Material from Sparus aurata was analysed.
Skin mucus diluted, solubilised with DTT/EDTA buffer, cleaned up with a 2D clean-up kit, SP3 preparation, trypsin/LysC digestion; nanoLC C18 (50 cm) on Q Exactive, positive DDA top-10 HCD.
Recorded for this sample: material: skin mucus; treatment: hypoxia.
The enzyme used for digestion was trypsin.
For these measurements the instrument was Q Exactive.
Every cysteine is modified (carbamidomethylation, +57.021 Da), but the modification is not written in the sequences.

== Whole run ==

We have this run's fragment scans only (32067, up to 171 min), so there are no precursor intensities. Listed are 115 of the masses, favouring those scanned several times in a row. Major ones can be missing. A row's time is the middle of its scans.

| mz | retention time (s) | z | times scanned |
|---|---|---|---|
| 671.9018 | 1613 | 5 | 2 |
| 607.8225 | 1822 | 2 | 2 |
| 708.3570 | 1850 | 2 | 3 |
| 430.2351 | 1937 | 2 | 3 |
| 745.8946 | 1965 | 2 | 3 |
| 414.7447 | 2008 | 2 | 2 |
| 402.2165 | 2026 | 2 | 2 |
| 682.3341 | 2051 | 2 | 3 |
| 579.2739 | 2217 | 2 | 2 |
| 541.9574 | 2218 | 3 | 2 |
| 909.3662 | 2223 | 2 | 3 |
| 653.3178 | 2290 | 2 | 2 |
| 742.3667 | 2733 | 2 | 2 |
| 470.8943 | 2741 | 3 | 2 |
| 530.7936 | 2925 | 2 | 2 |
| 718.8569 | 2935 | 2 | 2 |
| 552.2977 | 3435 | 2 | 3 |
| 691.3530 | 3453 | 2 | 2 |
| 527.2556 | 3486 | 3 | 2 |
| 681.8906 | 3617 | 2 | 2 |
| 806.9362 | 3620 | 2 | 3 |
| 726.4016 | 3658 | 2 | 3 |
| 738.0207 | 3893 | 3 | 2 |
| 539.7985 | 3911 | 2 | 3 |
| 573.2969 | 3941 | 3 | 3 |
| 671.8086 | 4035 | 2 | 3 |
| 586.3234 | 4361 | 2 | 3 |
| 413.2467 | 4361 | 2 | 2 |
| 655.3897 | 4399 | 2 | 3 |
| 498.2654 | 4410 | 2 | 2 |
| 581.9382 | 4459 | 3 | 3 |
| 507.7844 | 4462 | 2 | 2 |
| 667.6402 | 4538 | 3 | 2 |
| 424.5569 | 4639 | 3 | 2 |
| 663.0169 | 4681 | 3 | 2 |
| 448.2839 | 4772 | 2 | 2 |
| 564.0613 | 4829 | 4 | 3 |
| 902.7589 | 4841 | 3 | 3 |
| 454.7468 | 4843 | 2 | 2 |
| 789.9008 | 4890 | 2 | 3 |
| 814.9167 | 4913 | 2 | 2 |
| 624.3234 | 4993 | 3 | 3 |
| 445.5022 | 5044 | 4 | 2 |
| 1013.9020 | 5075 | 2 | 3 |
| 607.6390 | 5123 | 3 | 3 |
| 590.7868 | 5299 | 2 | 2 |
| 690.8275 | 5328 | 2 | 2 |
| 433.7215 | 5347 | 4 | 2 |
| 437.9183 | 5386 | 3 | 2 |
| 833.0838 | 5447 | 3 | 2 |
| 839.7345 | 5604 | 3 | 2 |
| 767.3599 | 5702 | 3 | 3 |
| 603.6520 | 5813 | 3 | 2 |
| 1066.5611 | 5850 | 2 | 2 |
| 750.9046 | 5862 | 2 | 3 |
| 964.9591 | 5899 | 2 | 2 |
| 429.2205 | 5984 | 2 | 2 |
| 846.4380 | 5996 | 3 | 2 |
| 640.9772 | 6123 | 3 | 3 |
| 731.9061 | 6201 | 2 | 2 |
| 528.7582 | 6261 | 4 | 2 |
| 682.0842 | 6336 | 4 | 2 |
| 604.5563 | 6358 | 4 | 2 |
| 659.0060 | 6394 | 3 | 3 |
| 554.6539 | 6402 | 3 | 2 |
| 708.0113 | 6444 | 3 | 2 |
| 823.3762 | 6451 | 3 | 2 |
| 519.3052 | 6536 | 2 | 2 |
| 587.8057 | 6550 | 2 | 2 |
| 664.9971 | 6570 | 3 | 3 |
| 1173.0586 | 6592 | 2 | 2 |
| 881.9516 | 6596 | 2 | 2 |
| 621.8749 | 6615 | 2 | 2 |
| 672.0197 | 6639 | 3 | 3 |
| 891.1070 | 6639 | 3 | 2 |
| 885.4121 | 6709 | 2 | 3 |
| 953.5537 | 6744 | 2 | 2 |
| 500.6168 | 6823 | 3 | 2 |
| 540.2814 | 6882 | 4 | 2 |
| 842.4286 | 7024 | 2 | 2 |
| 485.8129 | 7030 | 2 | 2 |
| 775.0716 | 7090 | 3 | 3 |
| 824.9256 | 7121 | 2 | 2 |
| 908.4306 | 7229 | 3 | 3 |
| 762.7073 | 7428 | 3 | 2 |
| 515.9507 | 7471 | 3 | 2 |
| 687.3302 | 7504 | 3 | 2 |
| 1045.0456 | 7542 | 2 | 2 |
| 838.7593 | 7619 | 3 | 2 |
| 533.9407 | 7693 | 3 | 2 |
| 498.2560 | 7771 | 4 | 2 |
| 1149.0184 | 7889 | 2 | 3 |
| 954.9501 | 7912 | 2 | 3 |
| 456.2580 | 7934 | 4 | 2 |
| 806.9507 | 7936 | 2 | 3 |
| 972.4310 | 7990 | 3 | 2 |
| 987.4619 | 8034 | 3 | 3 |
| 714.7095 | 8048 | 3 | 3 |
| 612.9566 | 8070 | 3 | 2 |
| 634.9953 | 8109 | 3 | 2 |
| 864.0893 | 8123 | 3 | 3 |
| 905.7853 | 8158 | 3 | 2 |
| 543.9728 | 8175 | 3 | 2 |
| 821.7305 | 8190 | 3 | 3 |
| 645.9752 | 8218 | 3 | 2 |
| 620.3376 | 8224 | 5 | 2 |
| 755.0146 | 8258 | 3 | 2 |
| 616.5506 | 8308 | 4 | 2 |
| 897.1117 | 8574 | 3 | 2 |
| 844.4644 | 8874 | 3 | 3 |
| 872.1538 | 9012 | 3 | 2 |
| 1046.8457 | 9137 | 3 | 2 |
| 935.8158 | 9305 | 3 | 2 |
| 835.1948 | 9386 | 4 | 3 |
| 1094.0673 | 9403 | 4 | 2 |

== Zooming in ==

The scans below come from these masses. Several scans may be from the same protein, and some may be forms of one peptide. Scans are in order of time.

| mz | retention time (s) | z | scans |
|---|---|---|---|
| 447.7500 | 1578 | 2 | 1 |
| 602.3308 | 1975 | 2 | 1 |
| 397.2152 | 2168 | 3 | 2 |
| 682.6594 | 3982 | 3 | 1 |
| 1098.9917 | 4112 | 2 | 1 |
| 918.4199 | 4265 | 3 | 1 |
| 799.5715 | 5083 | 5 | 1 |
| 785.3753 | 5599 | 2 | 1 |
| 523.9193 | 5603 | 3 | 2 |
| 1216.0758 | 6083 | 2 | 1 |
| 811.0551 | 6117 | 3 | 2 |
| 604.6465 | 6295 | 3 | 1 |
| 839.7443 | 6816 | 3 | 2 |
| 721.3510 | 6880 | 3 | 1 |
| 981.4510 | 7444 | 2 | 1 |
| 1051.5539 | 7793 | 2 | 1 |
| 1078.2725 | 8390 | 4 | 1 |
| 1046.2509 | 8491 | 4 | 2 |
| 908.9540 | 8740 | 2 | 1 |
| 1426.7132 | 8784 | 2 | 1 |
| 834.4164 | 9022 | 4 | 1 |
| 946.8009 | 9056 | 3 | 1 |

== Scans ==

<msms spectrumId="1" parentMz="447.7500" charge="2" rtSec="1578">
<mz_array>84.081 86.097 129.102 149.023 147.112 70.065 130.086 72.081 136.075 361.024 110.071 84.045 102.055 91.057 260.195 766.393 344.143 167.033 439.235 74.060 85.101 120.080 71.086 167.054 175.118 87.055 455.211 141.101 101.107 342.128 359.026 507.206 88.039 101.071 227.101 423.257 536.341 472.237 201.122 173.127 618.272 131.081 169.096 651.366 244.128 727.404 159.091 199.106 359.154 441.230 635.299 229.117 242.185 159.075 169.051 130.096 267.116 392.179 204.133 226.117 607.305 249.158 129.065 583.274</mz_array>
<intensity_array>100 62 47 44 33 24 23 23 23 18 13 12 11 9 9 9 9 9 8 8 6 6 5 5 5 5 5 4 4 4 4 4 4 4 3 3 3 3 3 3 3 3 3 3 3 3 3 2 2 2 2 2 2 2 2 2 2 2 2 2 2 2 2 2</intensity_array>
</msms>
Peak labels:
147.112,y1+ +K
260.195,y2+ +L
423.257,y3+ +Y
536.341,y4+ +L
651.366,y5+ +D
766.393,y6+ +D
244.128,b2+ +KD
359.154,b3+ +D
472.237,b4+ +L
635.299,b5+ +Y
129.102,y1-H2O+
130.086,y1-NH3+
242.185,y2-H2O+
226.117,b2-H2O+
227.101,b2-NH3+
342.128,b3-NH3+
455.211,b4-NH3+
618.272,b5-NH3+
101.107,a1+
607.305,a5+
439.235,prec-NH3++
344.143,DDL internal
392.179,DLY internal
507.206,DDLY internal
84.081,Imm-K-NH3
86.097,Imm-L/I
88.039,Imm-D
136.075,Imm-Y
Candidate sequences:
#1 KDDLYLK | 99%
Source protein: Elongation factor 2 (EEF2, A0A671UK57)

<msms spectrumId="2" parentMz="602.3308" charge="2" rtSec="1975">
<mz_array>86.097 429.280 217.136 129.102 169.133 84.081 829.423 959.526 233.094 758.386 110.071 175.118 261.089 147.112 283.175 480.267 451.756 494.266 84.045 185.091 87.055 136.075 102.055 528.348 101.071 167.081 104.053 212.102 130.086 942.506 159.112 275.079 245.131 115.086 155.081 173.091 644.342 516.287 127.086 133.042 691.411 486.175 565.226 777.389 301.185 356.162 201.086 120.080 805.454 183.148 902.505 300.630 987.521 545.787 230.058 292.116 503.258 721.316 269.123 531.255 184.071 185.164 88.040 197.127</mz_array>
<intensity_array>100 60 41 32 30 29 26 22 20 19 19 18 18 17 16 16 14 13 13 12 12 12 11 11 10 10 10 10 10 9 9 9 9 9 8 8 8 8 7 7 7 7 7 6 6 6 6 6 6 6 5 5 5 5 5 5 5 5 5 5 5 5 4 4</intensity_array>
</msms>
Peak labels:
147.112,y1+ +K
429.280,y4+ +PGK
528.348,y5+ +V
691.411,y6+ +Y
805.454,y7+ +N
902.505,y8+ +P
451.756,y8++
959.526,y9+ +G
480.267,y9++
545.787,y10++ +M
245.131,b2+ +IM
129.102,y1-H2O+
130.086,y1-NH3+
942.506,y9-NH3+
217.136,a2+
127.086,GP-CO internal
155.081,GP internal
169.133,VP-CO internal
197.127,VP internal
212.102,PN internal
269.123,GPN internal
283.175,PGK internal
84.081,Imm-K-NH3
86.097,Imm-L/I
87.055,Imm-N
104.053,Imm-M
136.075,Imm-Y
Candidate sequences:
#1 IMGPNYVPGKK | 99%
Source protein: Elongation factor 2 (EEF2, A0A671UK57)
Further peaks fit a co-eluting peptide: EMIANQNNLR [z=2] - y1+ 175.118, b2+ 261.089, y4+ 516.287, y5+ 644.342, y6+ 758.386, y7+ 829.423

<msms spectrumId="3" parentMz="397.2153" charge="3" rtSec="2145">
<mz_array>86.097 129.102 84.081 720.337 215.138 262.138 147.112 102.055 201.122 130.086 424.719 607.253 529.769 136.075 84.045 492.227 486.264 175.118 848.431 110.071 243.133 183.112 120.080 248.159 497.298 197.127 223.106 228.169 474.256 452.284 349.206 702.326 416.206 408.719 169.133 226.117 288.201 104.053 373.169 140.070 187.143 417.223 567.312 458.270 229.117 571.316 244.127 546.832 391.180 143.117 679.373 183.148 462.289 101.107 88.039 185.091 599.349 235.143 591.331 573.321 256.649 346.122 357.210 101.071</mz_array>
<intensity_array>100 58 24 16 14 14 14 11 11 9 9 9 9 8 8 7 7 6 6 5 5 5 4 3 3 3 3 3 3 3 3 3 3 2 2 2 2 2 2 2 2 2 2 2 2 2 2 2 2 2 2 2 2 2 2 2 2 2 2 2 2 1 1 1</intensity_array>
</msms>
Peak labels:
147.112,y1+ +K
262.138,y2+ +D
391.180,y3+ +E
492.227,y4+ +T
607.253,y5+ +D
720.337,y6+ +L
848.431,y7+ +K
424.719,y7++
474.256,y8++ +V
243.133,b2+ +LE
129.102,y1-H2O+
130.086,y1-NH3+
244.127,y2-H2O+
373.169,y3-H2O+
702.326,y6-H2O+
416.206,y7-NH3++
529.769,y9-H2O++
452.284,b4-H2O+
215.138,a2+
201.122,EV-CO internal
228.169,VK internal
229.117,EV internal
346.122,DTE internal
357.210,EVK internal
84.045,Imm-E-H2O
84.081,Imm-K-NH3
86.097,Imm-L/I
88.039,Imm-D
101.107,Imm-K
102.055,Imm-E
Candidate sequences:
#1 LEVKLDTEDK | 99%
Source protein: Elongation factor 2 (EEF2, A0A671UK57)

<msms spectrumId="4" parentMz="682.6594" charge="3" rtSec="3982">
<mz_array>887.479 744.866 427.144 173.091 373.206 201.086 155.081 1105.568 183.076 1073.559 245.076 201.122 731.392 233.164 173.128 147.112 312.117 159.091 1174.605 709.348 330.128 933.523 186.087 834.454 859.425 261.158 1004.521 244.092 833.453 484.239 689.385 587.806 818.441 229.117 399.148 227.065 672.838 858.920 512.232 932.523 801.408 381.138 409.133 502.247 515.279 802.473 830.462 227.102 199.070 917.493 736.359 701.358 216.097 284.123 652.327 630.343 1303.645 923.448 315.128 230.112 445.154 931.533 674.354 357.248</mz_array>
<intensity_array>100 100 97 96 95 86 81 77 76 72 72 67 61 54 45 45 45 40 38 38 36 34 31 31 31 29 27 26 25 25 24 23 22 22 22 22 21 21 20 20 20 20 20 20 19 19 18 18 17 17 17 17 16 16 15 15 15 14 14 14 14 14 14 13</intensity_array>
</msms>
Peak labels:
147.112,y1+ +K
373.206,y3+ +PE
502.247,y4+ +E
630.343,y5+ +K
731.392,y6+ +T
830.462,y7+ +V
887.479,y8+ +G
1073.559,y9+ +W
1174.605,y10+ +T
587.806,y10++
1303.645,y11+ +E
652.327,y11++
709.348,y12++ +N
744.866,y13++ +A
801.408,y14++ +I
858.920,y15++ +D
923.448,y16++ +E
201.086,b2+ +EA
330.128,b3+ +E
445.154,b4+ +D
484.239,y4-H2O+
736.359,y13-NH3++
183.076,b2-H2O+
312.117,b3-H2O+
427.144,b4-H2O+
173.091,a2+
173.128,VT-CO internal
186.087,AN internal
201.122,VT internal
216.097,NE-CO internal
227.065,ED-H2O internal
227.102,EP internal
229.117,DI internal
244.092,NE internal
245.076,ED internal
315.128,ANE internal
159.091,Imm-W
859.425,y15++ isotope
Candidate sequences:
#1 EAEDIANETWGVTKEPEK | 99%
Source protein: Calreticulin (calr3b, A0A671YW03)

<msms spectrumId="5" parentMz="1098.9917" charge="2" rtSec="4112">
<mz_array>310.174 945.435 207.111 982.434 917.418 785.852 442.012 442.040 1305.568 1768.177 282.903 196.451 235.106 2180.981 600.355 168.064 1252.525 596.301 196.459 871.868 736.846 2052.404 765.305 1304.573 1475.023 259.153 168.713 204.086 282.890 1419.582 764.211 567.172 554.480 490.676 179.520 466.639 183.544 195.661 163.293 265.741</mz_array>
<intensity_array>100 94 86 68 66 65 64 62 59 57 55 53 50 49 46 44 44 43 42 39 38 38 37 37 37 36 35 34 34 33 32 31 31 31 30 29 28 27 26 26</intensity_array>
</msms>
Peak labels:
310.174,y2+ +YK
596.301,y5+ +GTQ
945.435,y7+ +WY
1304.573,y10+ +TEE
917.418,y15++
235.106,b2+ +SF
765.305,b7+
1252.525,b11+
207.111,a2+
1305.568,y10+ isotope
Candidate sequences:
#1 SFEGQTDKTEEWYGTQYK | 90%
Source protein: Insulin-degrading enzyme (IDE, A0A671UB15)

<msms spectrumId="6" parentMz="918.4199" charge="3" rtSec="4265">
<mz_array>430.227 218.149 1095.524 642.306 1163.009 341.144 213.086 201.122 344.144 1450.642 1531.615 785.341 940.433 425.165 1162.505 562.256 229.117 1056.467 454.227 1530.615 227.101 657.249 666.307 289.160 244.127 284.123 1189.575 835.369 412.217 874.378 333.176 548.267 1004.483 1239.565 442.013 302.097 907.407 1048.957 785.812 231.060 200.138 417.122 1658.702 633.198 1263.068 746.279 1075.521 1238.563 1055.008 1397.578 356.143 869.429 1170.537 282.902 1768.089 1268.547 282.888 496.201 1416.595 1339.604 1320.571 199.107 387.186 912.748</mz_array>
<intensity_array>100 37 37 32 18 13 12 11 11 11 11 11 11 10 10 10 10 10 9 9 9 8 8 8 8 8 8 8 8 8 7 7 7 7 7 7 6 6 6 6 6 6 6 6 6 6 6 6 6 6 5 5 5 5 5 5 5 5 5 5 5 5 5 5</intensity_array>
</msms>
Peak labels:
218.149,y2+ +AK
333.176,y3+ +D
430.227,y4+ +P
642.306,y6+ +PD
869.429,y8+ +NI
1095.524,y10+ +PE
548.267,y10++
940.433,y16++
1004.483,y17++ +K
1055.008,y18++ +T
1263.068,y22++
1320.571,y23++ +D
229.117,b2+ +ID
344.144,b3+ +D
746.279,b7+
874.378,b8+ +K
1530.615,b13+
1658.702,b14+ +K
1056.467,b18++
1162.505,b20++ +PD
1268.547,b22++ +PD
200.138,y2-H2O+
412.217,y4-H2O+
1397.578,b12-H2O+
201.122,a2+
912.748,prec-NH3+++
199.107,PE-CO internal
213.086,PD internal
227.101,PE internal
231.060,DD internal
244.127,DK internal
284.123,PDA internal
302.097,DDA internal
341.144,PEN internal
356.143,PEE internal
417.122,DDAD internal
425.165,PDPD internal
454.227,PENI internal
496.201,PDPDA internal
657.249,PEEWD internal
666.307,PENIPD internal
785.341,PEEWDK internal
1163.009,b20++ isotope
1531.615,b13+ isotope
Candidate sequences:
#1 IDDADDTKPEEWDKPENIPDPDAK | 99%
Source protein: Calreticulin (calr3b, A0A671YW03)

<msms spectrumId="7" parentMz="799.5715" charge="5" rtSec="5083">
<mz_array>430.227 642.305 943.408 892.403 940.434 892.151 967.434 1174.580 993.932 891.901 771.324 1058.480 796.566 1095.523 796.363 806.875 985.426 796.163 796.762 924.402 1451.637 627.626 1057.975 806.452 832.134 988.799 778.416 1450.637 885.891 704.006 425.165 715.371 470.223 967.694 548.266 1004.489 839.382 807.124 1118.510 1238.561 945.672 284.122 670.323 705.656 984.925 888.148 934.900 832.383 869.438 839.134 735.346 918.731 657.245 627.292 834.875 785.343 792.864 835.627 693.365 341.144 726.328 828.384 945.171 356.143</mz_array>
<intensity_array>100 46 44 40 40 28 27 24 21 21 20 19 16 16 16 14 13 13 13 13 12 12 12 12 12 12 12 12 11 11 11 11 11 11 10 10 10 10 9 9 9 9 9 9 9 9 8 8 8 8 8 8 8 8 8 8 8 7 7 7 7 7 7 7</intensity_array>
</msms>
Against scan 6, this peptide measures about 1240.58 Da heavier. Shared peaks include scan 6's y4+, y6+, y8+, y10+, y10++, y16++ and y17++.
Peak labels:
430.227,y4+
642.305,y6+ +PD
869.438,y8+ +NI
1095.523,y10+ +PE
548.266,y10++
891.901,y15++
940.434,y16++ +P
627.292,y16+++
1004.489,y17++ +K
470.223,b4+
771.324,b6+ +WD
735.346,b12++
792.864,b13++ +D
828.384,b14++ +A
885.891,b15++ +D
943.408,b16++ +D
993.932,b17++ +T
1057.975,b18++ +K
705.656,b18+++
924.402,b23+++
934.900,b16-NH3++
984.925,b17-H2O++
985.426,b17-NH3++
796.163,prec-NH3^5
284.122,PDA internal
341.144,PEN internal
356.143,PEE internal
425.165,PDPD internal
657.245,PEEWD internal
785.343,PEEWDK internal
627.626,y16+++ isotope
796.363,prec-NH3^5 isotope
796.566,prec-NH3^5 2nd isotope
796.762,prec-NH3^5 3rd isotope
892.403,y15++ isotope
1058.480,b18++ isotope
Candidate sequences:
#1 KPEDWDDRAKIDDADDTKPEEWDKPENIPDPDAK | 90%
Source protein: Calreticulin (calr3b, A0A671YW03)

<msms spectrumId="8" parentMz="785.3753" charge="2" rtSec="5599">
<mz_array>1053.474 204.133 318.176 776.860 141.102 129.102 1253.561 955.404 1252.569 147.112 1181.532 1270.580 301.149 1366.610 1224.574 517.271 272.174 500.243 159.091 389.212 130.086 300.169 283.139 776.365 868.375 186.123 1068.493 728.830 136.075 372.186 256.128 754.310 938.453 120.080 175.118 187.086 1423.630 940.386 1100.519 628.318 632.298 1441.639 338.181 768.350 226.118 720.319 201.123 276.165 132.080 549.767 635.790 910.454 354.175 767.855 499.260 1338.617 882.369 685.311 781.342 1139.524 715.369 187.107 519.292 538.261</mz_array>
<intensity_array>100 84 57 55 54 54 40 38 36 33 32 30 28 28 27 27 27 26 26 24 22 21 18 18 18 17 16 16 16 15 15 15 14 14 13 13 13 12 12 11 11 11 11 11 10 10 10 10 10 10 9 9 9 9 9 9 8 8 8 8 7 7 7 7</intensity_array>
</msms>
Peak labels:
147.112,y1+ +K
204.133,y2+ +G
318.176,y3+ +N
389.212,y4+ +A
517.271,y5+ +Q
632.298,y6+ +D
549.767,y9++ +RYF
1270.580,y11+ +GD
635.790,y11++
728.830,y12++ +W
300.169,b2+ +LW
628.318,b5+ +GDR
938.453,b7+ +YF
1053.474,b8+ +D
1181.532,b9+ +Q
1252.569,b10+ +A
1366.610,b11+ +N
1423.630,b12+ +G
129.102,y1-H2O+
130.086,y1-NH3+
186.123,y2-H2O+
187.107,y2-NH3+
301.149,y3-NH3+
372.186,y4-NH3+
500.243,y5-NH3+
720.319,y12-NH3++
272.174,a2+
910.454,a7+
1224.574,a10+
1338.617,a11+
776.365,prec-H2O++
776.860,prec-NH3++
120.080,Imm-F
136.075,Imm-Y
159.091,Imm-W
Candidate sequences:
#1 LWGDRYFDQANGK | 99%
Source protein: Elongation factor 2 (EEF2, A0A671UK57)

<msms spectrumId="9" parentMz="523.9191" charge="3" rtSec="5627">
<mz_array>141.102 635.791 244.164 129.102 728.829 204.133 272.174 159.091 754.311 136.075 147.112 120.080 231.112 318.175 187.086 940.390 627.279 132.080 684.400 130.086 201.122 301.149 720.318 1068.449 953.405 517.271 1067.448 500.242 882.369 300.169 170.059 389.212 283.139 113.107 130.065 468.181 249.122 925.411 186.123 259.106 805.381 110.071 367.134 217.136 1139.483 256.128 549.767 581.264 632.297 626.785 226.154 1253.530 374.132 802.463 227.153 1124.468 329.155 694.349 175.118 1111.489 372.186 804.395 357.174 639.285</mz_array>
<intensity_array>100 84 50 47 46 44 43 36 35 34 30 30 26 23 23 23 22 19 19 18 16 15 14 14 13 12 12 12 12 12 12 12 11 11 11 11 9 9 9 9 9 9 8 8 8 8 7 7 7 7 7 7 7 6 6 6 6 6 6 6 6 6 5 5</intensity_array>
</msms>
Same neutral mass as scan 8, at another charge and at about the same time. The peaks in common include that scan's y2+, y3+, y4+, y5+, y6+, y9++, y11++ and y12++.
Peak labels:
147.112,y1+ +K
204.133,y2+ +G
318.175,y3+ +N
389.212,y4+ +A
517.271,y5+ +Q
632.297,y6+ +D
549.767,y9++ +RYF
635.791,y11++ +GD
728.829,y12++ +W
300.169,b2+ +LW
626.785,b10++
129.102,y1-H2O+
130.086,y1-NH3+
186.123,y2-H2O+
301.149,y3-NH3+
372.186,y4-NH3+
500.242,y5-NH3+
627.279,y11-NH3++
720.318,y12-NH3++
272.174,a2+
329.155,GDR internal
120.080,Imm-F
136.075,Imm-Y
159.091,Imm-W
Candidate sequences:
#1 LWGDRYFDQANGK | 99%
Source protein: Elongation factor 2 (EEF2, A0A671UK57)

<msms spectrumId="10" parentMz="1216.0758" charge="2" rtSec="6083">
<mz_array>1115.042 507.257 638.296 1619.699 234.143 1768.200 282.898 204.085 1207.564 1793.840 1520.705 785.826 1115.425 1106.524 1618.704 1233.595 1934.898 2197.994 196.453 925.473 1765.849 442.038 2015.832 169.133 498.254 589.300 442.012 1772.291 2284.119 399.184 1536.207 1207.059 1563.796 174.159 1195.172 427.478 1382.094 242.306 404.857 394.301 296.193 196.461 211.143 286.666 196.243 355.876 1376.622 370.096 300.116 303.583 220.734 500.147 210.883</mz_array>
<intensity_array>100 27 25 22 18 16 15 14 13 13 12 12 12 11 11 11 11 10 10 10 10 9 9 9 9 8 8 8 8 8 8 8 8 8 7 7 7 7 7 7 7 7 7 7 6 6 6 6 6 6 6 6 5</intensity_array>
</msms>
Peak labels:
234.143,y2+ +SK
507.257,y4+ +CL
638.296,y5+ +M
1115.042,y20++
300.116,b3+ +SDP
399.184,b4+ +V
498.254,b5+ +V
1233.595,b11+
1520.705,b14+ +SAE
1793.840,b17+ +SSV
2197.994,b20+ +MCL
1106.524,y20-NH3++
1765.849,a17+
1207.059,prec-H2O++
1207.564,prec-NH3++
296.193,PVV internal
Candidate sequences:
#1 SDPVVSYRETVSAESSVMCLSK | 90%
Source protein: Elongation factor 2 (EEF2, A0A671UK57)

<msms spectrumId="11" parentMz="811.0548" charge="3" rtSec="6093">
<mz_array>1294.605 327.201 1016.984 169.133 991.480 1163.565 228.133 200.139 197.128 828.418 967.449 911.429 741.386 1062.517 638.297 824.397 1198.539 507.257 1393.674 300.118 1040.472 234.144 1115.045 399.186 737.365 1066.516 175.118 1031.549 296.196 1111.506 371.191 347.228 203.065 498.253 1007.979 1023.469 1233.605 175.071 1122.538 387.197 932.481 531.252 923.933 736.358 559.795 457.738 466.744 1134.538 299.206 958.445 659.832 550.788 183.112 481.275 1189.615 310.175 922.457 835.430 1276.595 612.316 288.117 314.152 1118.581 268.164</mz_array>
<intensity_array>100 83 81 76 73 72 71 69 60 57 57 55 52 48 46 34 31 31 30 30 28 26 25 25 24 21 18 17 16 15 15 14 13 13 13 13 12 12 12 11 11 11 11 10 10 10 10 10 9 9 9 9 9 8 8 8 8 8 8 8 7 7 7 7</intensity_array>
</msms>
The same neutral mass as scan 10, in a different charge state and at about the same time. The peaks in common include scan 10's b3+, b4+, b5+, b11+, y2+, y4+, y5+ and y20++.
Peak labels:
234.144,y2+ +SK
347.228,y3+ +L
507.257,y4+ +C
638.297,y5+ +M
737.365,y6+ +V
824.397,y7+ +S
911.429,y8+ +S
1040.472,y9+ +E
1111.506,y10+ +A
1198.539,y11+ +S
923.933,y16++
967.449,y17++ +S
1016.984,y18++ +V
1066.516,y19++ +V
1115.045,y20++ +P
203.065,b2+ +SD
300.118,b3+ +P
399.186,b4+ +V
498.253,b5+ +V
1134.538,b10+
1233.605,b11+ +V
958.445,y17-H2O++
1007.979,y18-H2O++
175.071,a2+
371.191,a4+
169.133,PV-CO internal
197.128,PV internal
288.117,SAE internal
296.196,PVV internal
387.197,RET internal
Candidate sequences:
#1 SDPVVSYRETVSAESSVMCLSK | 99%
Source protein: Elongation factor 2 (EEF2, A0A671UK57)

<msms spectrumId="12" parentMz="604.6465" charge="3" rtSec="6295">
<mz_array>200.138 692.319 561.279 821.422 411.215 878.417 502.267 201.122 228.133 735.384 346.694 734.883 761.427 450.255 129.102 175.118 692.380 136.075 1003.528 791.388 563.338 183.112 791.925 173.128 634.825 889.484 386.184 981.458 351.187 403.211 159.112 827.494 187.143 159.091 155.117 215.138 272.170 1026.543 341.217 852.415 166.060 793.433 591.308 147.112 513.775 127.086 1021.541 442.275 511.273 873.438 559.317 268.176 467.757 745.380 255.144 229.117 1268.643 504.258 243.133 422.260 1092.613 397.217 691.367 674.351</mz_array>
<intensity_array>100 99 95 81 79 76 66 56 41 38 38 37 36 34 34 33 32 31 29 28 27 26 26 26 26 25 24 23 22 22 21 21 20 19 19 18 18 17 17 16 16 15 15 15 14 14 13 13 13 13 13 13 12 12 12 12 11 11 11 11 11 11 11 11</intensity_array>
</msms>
Peak labels:
175.118,y1+ +R
403.211,y3+ +PM
504.258,y4+ +T
561.279,y5+ +G
692.319,y6+ +M
791.388,y7+ +V
878.417,y8+ +S
351.187,b3+ +RGH
450.255,b4+ +V
563.338,b5+ +I
692.380,b6+ +E
346.694,b6++
821.422,b7+ +E
411.215,b7++
467.757,b8++ +I
1021.541,b9+ +S
511.273,b9++
386.184,y3-NH3+
1003.528,b9-H2O+
502.267,b9-H2O++
745.380,b14-NH3++
422.260,a4+
793.433,a7+
173.128,IS-CO internal
183.112,IS-H2O internal
201.122,IS internal
215.138,IE-CO internal
243.133,IE internal
Candidate sequences:
#1 RGHVIEEISVMGTPMR | 98%
Source protein: Elongation factor 2 (EEF2, A0A671UK57)

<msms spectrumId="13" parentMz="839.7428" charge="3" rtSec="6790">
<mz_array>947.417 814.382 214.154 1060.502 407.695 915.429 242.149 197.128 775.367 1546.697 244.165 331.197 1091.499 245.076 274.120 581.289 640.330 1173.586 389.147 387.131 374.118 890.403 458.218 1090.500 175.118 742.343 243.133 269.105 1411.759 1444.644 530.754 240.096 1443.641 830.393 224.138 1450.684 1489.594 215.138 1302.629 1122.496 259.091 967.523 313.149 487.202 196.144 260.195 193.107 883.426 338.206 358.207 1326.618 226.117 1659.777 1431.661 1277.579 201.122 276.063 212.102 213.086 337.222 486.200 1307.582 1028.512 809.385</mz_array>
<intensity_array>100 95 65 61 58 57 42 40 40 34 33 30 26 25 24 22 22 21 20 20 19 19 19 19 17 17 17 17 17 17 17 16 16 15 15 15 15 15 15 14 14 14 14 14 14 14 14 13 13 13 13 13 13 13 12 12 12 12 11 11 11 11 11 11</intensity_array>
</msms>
Peak labels:
244.165,y2+ +PK
331.197,y3+ +S
581.289,y5+ +SY
775.367,y7+ +GH
890.403,y8+ +D
947.417,y9+ +G
1060.502,y10+ +L
530.754,y10++
1173.586,y11+ +L
1302.629,y12+ +E
1431.661,y13+ +E
1546.697,y14+ +D
1659.777,y15+ +I
830.393,y15++
242.149,b2+ +QI
224.138,b2-H2O+
337.222,b3-H2O+
338.206,b3-NH3+
742.343,b6-NH3+
1326.618,b11-H2O+
214.154,a2+
215.138,IE-CO internal
243.133,IE internal
245.076,DE internal
259.091,EE internal
374.118,DEE internal
487.202,IDEE internal
Candidate sequences:
#1 QIIEQM[+15.9949]VIDEELLGDGHSYSPK | 99%
Source protein: Proteasome subunit beta type-4 (N3, A0A024CHG3)

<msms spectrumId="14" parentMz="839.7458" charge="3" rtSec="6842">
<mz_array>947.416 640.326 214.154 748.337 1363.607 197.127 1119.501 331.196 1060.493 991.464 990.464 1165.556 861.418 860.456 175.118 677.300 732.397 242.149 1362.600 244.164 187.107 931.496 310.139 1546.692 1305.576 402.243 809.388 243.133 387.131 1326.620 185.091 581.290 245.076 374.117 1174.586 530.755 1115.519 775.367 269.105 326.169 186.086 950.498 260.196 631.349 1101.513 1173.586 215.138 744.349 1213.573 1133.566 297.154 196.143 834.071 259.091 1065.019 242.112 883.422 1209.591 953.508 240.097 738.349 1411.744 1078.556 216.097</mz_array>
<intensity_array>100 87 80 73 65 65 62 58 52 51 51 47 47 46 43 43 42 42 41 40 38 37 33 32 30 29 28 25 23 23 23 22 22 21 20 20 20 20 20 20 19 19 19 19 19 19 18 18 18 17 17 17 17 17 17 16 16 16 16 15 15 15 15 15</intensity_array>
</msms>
Same precursor as scan 13. Shared peaks include that scan's y3+, y5+, y7+, y9+, y10+, y10++, y11+ and y14+.
Peak labels:
244.164,y2+ +PK
331.196,y3+ +S
581.290,y5+ +SY
775.367,y7+ +GH
947.416,y9+ +GD
1060.493,y10+ +L
530.755,y10++
1173.586,y11+ +L
1546.692,y14+ +DEE
242.149,b2+ +QI
953.508,b8-H2O+
1326.620,b11-H2O+
214.154,a2+
834.071,prec-NH3+++
374.117,DEE internal
1174.586,y11+ isotope
Candidate sequences:
#1 QIIEQM[+15.9949]VIDEELLGDGHSYSPK | 90%
Source protein: Proteasome subunit beta type-4 (N3, A0A024CHG3)

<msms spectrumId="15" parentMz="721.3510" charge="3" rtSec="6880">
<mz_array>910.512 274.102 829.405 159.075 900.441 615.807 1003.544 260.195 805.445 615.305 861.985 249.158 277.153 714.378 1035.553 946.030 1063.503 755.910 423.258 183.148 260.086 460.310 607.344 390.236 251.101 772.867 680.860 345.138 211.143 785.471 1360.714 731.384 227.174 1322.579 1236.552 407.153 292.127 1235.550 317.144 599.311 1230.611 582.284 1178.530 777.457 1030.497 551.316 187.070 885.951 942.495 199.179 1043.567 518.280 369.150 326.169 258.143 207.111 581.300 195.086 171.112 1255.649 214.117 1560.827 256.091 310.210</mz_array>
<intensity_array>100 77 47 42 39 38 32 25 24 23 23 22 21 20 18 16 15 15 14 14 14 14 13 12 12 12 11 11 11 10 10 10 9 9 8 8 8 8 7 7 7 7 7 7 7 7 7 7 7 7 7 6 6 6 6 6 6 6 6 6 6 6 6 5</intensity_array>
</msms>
Peak labels:
260.195,y2+ +LK
423.258,y3+ +Y
551.316,y4+ +Q
714.378,y5+ +Y
829.405,y6+ +D
900.441,y7+ +A
1063.503,y8+ +Y
1178.530,y9+ +D
1235.550,y10+ +G
1322.579,y11+ +S
214.117,b2+ +VN
599.311,b6+
581.300,b6-H2O+
582.284,b6-NH3+
260.086,SGD internal
407.153,DYQ internal
1236.552,y10+ isotope
Candidate sequences:
#1 VNGNTILGASGDYADYQYLK | 99%
Source protein: Proteasome subunit beta type-4 (N3, A0A024CHG3)
Further peaks fit a co-eluting peptide: SADAPLVVRPDSGNPLDTVLK [z=3] - b2+ 159.075, b3+ 274.102, b4+ 345.138, y4+ 460.310, y7+ 785.471, y10+ 1043.567, y12+ 1255.649

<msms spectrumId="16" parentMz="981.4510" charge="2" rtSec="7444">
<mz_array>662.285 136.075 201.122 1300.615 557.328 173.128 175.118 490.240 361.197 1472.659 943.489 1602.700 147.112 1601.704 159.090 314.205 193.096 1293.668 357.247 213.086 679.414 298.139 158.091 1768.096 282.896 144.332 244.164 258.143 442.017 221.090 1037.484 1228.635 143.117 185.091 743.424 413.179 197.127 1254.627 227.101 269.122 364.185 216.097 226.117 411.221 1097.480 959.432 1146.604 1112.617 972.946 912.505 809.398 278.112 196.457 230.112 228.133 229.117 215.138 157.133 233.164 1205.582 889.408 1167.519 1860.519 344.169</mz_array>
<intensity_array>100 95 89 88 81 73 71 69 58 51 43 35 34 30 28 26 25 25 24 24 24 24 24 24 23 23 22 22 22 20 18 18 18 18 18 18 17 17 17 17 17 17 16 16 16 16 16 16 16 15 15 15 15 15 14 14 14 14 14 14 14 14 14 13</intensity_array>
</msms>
Peak labels:
175.118,y1+ +R
361.197,y2+ +W
490.240,y3+ +E
662.285,y5+ +GD
201.122,b2+ +TV
364.185,b3+ +Y
1300.615,b10+
1472.659,b12+ +GD
1601.704,b13+ +E
158.091,y1-NH3+
344.169,y2-NH3+
173.128,a2+
972.946,prec-NH3++
229.117,LD internal
136.075,Imm-Y
159.090,Imm-W
1602.700,b13+ isotope
Candidate sequences:
#1 TVYFREEFLDGDEWR | 99%
Source protein: Calreticulin (calr3b, A0A671YW03)

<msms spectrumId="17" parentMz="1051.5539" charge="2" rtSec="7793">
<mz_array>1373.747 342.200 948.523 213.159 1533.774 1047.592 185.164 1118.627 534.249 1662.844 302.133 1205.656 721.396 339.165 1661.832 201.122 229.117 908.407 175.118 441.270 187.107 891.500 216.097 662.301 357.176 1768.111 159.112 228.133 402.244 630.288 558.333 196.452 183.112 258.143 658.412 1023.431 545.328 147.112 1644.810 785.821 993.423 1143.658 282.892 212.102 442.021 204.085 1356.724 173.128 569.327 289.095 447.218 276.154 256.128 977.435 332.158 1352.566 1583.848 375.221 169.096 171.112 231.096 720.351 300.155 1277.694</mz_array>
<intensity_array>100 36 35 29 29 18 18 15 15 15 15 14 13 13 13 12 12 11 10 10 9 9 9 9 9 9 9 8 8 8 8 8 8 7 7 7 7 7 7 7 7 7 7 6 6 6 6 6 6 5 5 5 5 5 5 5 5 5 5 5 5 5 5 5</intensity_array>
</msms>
Peak labels:
175.118,y1+ +R
402.244,y3+ +LN
558.333,y5+ +GV
721.396,y6+ +Y
891.500,y8+ +GI
948.523,y9+ +G
1047.592,y10+ +V
1118.627,y11+ +A
1205.656,y12+ +S
1373.747,y14+ +PA
1533.774,y15+ +C
1661.832,y16+ +Q
213.159,b2+ +LV
342.200,b3+ +E
441.270,b4+ +V
569.327,b5+ +Q
1356.724,y14-NH3+
1644.810,y16-NH3+
185.164,a2+
169.096,PA internal
171.112,AV internal
201.122,VE-CO internal
228.133,VQ internal
229.117,VE internal
256.128,PAS internal
258.143,SAV internal
289.095,QC internal
339.165,EVQ-H2O internal
357.176,EVQ internal
1662.844,y16+ isotope
Candidate sequences:
#1 LVEVQCPASAVGGIYGVLNR | 99%
Source protein: Elongation factor 2 (EEF2, A0A671UK57)

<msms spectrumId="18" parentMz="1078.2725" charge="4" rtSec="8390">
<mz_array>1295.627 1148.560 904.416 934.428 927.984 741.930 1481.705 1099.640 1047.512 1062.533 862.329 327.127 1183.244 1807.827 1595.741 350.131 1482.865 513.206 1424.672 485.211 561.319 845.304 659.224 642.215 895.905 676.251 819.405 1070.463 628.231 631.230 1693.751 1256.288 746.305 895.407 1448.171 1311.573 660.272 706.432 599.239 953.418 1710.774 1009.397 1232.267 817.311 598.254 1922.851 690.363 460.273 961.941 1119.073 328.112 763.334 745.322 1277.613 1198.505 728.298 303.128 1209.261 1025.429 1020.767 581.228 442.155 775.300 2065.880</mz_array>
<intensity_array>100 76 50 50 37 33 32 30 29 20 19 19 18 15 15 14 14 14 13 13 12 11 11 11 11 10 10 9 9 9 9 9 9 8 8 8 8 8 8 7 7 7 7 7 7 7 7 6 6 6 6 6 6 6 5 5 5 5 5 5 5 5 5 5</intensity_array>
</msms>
Peak labels:
1099.640,y10+
1482.865,y14+
741.930,y14++
927.984,y17++ +PCD
1062.533,y20++ +PGD
1119.073,y21++ +L
1183.244,y31+++
1232.267,y32+++ +F
303.128,b3+ +SNT
763.334,b8+
598.254,b7-H2O+
599.239,b7-NH3+
745.322,b8-H2O+
746.305,b8-NH3+
485.211,PQCV internal
628.231,PCDPAS internal
642.215,PGDPCD internal
Candidate sequences:
#1 SNTGGQAFPQCVFDHWQILPGDPCDPASKPGIVVTETRK | 60%
Source protein: Elongation factor 2 (EEF2, A0A671UK57), if the peptide is right

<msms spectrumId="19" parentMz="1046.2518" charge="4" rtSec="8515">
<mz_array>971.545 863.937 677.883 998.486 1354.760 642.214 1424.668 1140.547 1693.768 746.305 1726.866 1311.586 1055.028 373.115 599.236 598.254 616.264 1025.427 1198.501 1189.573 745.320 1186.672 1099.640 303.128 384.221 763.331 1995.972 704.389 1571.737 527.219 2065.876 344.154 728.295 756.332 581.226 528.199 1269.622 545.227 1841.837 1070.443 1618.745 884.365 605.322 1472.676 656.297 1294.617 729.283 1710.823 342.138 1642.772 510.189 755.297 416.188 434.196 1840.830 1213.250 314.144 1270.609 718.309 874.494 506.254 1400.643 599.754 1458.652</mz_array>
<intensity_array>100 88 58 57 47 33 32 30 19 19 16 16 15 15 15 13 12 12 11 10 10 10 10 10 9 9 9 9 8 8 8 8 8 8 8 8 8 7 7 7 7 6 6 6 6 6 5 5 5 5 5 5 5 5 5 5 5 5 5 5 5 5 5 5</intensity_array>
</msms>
Peak labels:
506.254,y4+
605.322,y5+ +V
704.389,y6+ +V
874.494,y8+ +GI
971.545,y9+ +P
1099.640,y10+ +K
1186.672,y11+ +S
1354.760,y13+ +PA
677.883,y13++
1726.866,y16+ +PCD
863.937,y16++
1995.972,y19+ +PGD
998.486,y19++
1055.028,y20++ +L
1140.547,y30+++
1189.573,y31+++ +F
1213.250,y32+++ +A
303.128,b3+ +SNT
545.227,b6+ +GGQ
616.264,b7+ +A
763.331,b8+ +F
342.138,b4-H2O+
527.219,b6-H2O+
528.199,b6-NH3+
598.254,b7-H2O+
599.236,b7-NH3+
745.320,b8-H2O+
746.305,b8-NH3+
314.144,GGQA internal
344.154,TGGQ internal
373.115,DPC internal
384.221,PASK internal
642.214,PGDPCD internal
Candidate sequences:
#1 SNTGGQAFPQCVFDHWQILPGDPCDPASKPGIVVTETR | 90%
Source protein: Elongation factor 2 (EEF2, A0A671UK57)

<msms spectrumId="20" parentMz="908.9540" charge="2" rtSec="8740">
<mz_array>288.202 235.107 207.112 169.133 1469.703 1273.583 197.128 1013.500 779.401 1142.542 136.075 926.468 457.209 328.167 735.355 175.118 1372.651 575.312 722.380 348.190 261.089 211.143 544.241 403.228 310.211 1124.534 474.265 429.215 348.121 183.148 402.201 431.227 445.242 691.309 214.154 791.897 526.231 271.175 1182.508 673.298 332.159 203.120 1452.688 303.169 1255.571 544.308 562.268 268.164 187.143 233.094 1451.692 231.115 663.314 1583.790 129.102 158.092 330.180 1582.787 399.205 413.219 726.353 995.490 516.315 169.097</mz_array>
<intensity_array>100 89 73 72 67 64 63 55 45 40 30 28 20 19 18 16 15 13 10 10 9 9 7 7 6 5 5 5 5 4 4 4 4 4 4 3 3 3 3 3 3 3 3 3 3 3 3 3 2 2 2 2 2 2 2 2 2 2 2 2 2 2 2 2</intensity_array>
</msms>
Peak labels:
175.118,y1+ +R
288.202,y2+ +L
403.228,y3+ +D
474.265,y4+ +A
575.312,y5+ +T
722.380,y6+ +F
779.401,y7+ +G
926.468,y8+ +F
1013.500,y9+ +S
1142.542,y10+ +E
1273.583,y11+ +M
1372.651,y12+ +V
1469.703,y13+ +P
735.355,y13++
1582.787,y14+ +L
791.897,y14++
235.107,b2+ +AY
348.190,b3+ +L
445.242,b4+ +P
544.308,b5+ +V
158.092,y1-NH3+
271.175,y2-NH3+
995.490,y9-H2O+
1124.534,y10-H2O+
1255.571,y11-H2O+
1451.692,y13-H2O+
1452.688,y13-NH3+
726.353,y13-H2O++
330.180,b3-H2O+
207.112,a2+
516.315,a5+
169.133,PV-CO internal
183.148,LP-CO internal
197.128,PV internal
203.120,VM-CO internal
211.143,LP internal
231.115,VM internal
233.094,ME-CO internal
261.089,ME internal
310.211,LPV internal
328.167,PVM internal
348.121,MES internal
457.209,PVME internal
544.241,PVMES internal
691.309,PVMESF internal
136.075,Imm-Y
1583.790,y14+ isotope
Candidate sequences:
#1 AYLPVMESFGFTADLR | 99%
Source protein: Elongation factor 2 (EEF2, A0A671UK57)

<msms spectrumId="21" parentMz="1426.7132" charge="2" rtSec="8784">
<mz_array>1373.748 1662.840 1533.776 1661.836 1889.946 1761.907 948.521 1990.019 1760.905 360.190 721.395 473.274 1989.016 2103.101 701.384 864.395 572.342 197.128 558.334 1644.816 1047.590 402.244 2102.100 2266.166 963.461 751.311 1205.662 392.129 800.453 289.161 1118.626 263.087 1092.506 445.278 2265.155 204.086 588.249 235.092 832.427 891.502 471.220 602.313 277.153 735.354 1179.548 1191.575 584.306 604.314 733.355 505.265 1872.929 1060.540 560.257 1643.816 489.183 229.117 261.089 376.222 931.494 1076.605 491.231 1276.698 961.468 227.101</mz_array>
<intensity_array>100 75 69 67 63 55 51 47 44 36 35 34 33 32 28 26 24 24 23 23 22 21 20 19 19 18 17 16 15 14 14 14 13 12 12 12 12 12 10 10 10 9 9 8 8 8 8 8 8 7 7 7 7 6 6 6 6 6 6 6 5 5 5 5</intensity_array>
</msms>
Relative to scan 17, the neutral mass is about 750.32 Da heavier. Recurring here: that scan's y8+, y9+, y10+, y11+, y12+, y14+, y15+ and y16+. Moved by the same mass: that scan's b2+ to 963.461 (b8+ here), b3+ to 1092.506 (b9+ here), b4+ to 1191.575 (b10+ here).
Peak labels:
289.161,y2+ +NR
402.244,y3+ +L
558.334,y5+ +GV
721.395,y6+ +Y
891.502,y8+ +GI
948.521,y9+ +G
1047.590,y10+ +V
1118.626,y11+ +A
1205.662,y12+ +S
1276.698,y13+ +A
1373.748,y14+ +P
1533.776,y15+ +C
1661.836,y16+ +Q
1760.905,y17+ +V
1889.946,y18+ +E
1989.016,y19+ +V
2102.100,y20+ +L
2265.155,y21+ +Y
263.087,b2+ +MM
392.129,b3+ +E
489.183,b4+ +P
588.249,b5+ +V
751.311,b6+ +Y
864.395,b7+ +L
963.461,b8+ +V
1092.506,b9+ +E
1191.575,b10+ +V
931.494,y9-NH3+
1643.816,y16-H2O+
1644.816,y16-NH3+
1872.929,y18-NH3+
235.092,a2+
560.257,a5+
197.128,PV internal
227.101,EP internal
229.117,VE internal
261.089,ME internal
277.153,YL internal
360.190,PVY internal
376.222,VYL internal
473.274,PVYL internal
505.265,YLVE internal
572.342,PVYLV internal
701.384,PVYLVE internal
1662.840,y16+ isotope
1761.907,y17+ isotope
1990.019,y19+ isotope
2103.101,y20+ isotope
2266.166,y21+ isotope
Candidate sequences:
#1 MMEPVYLVEVQCPASAVGGIYGVLNR | 99%
Source protein: Elongation factor 2 (EEF2, A0A671UK57)

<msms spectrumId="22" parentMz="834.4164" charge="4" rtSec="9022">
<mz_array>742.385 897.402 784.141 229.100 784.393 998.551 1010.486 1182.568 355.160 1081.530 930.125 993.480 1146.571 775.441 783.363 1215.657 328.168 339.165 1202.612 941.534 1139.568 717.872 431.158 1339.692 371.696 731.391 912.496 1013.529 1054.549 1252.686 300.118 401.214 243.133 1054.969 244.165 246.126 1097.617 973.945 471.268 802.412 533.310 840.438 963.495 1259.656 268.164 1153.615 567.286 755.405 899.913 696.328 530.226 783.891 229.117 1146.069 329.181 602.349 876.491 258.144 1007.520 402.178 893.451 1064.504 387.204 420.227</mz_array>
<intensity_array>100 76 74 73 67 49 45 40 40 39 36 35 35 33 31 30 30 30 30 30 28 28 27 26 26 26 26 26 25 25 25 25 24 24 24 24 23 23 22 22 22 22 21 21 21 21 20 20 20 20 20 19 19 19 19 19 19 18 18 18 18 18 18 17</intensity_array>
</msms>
Peak labels:
420.227,y3+ +CLK
533.310,y4+ +I
775.441,y6+ +LE
912.496,y7+ +H
1339.692,y12+
755.405,y14++ +VA
1146.069,y21++
1202.612,y22++ +I
783.891,y28++++
300.118,b3+ +SDP
431.158,b4+ +M
530.226,b5+ +V
1146.571,y21++ isotope
Candidate sequences:
#1 SDPMVQCIIEESGEHIVAGAGELHLEICLK | 90%
Source protein: Elongation factor 2 (EEF2, A0A671UK57)

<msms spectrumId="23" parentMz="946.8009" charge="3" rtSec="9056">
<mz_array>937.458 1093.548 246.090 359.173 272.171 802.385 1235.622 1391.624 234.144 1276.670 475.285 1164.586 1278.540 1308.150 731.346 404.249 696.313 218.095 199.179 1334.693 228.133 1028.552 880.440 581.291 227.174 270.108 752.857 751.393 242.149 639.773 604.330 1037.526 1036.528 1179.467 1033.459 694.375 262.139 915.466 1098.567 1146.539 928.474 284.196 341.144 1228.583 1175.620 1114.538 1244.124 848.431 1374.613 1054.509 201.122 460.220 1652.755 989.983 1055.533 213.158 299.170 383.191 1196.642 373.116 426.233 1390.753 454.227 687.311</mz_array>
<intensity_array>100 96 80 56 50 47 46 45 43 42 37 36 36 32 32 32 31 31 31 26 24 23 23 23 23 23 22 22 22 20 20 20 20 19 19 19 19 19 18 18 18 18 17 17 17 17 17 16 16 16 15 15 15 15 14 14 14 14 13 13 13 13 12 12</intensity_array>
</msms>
Peak labels:
262.139,y2+ +DK
581.291,y5+ +GYV
694.375,y6+ +L
928.474,y8+ +SF
1114.538,y10+ +GE
1228.583,y11+ +N
1652.755,y15+
246.090,b2+ +MN
1374.613,y12-NH3+
1054.509,b9-NH3+
218.095,a2+
Candidate sequences:
#1 MNP[+15.9949]LWNTVVIGGFYNGESFLGYVDK at M+2 | 50%
#2 MNPLW[+15.9949]NTVVIGGFYNGESFLGYVDK at M+2 | 35%
Source protein: Proteasome subunit beta type-4 (N3, A0A024CHG3)

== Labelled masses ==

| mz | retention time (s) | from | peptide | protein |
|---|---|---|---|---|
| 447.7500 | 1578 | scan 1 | KDDLYLK | EEF2 |
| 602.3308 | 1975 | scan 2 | IMGPNYVPGKK | EEF2 |
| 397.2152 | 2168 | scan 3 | LEVKLDTEDK | EEF2 |
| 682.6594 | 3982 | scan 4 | EAEDIANETWGVTKEPEK | calr3b |
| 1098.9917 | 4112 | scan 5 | SFEGQTDKTEEWYGTQYK | IDE |
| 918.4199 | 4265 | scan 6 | IDDADDTKPEEWDKPENIPDPDAK | calr3b |
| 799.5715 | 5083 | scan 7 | KPEDWDDRAKIDDADDTKPEEWDKPENIPDPDAK | calr3b |
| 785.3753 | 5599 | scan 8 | LWGDRYFDQANGK | EEF2 |
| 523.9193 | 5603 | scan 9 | LWGDRYFDQANGK | EEF2 |
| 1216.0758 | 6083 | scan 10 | SDPVVSYRETVSAESSVMCLSK | EEF2 |
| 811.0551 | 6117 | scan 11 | SDPVVSYRETVSAESSVMCLSK | EEF2 |
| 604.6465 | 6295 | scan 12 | RGHVIEEISVMGTPMR | EEF2 |
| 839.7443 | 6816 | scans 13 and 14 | QIIEQM[+15.9949]VIDEELLGDGHSYSPK | Proteasome subunit beta type-4 (A0A024CHG3) |
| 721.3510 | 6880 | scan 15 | VNGNTILGASGDYADYQYLK | Proteasome subunit beta type-4 (A0A024CHG3) |
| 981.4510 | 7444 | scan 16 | TVYFREEFLDGDEWR | calr3b |
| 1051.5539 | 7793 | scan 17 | LVEVQCPASAVGGIYGVLNR | EEF2 |
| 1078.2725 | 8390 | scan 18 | SNTGGQAFPQCVFDHWQILPGDPCDPASKPGIVVTETRK (uncertain) | EEF2, if the peptide is right |
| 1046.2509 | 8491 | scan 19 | SNTGGQAFPQCVFDHWQILPGDPCDPASKPGIVVTETR | EEF2 |
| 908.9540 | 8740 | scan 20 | AYLPVMESFGFTADLR | EEF2 |
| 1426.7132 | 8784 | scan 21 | MMEPVYLVEVQCPASAVGGIYGVLNR | EEF2 |
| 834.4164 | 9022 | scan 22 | SDPMVQCIIEESGEHIVAGAGELHLEICLK | EEF2 |
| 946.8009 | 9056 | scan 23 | MNP[+15.9949]LWNTVVIGGFYNGESFLGYVDK at M+2 (site uncertain) | Proteasome subunit beta type-4 (A0A024CHG3) |

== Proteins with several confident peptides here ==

- Scans 1, 2, 3, 8, 9, 10, 11, 12, 17, 19, 20, 21 and 22: 11 peptides of Elongation factor 2 (EEF2, A0A671UK57). These scans cover residues 262-274, 321-330, 431-447, 532-561, 575-596, 742-767, 769-784 and 788-841 of its 860 residues. Scan 18 may belong here too.
- Scans 4, 6, 7 and 16: 4 peptides of Calreticulin (calr3b, A0A671YW03). These scans cover residues 19-33, 214-247 and 337-354 of its 446 residues.
- Scans 13, 14, 15 and 23: 3 peptides of Proteasome subunit beta type-4 (N3, A0A024CHG3). These scans cover residues 82-123 and 140-164 of its 252 residues.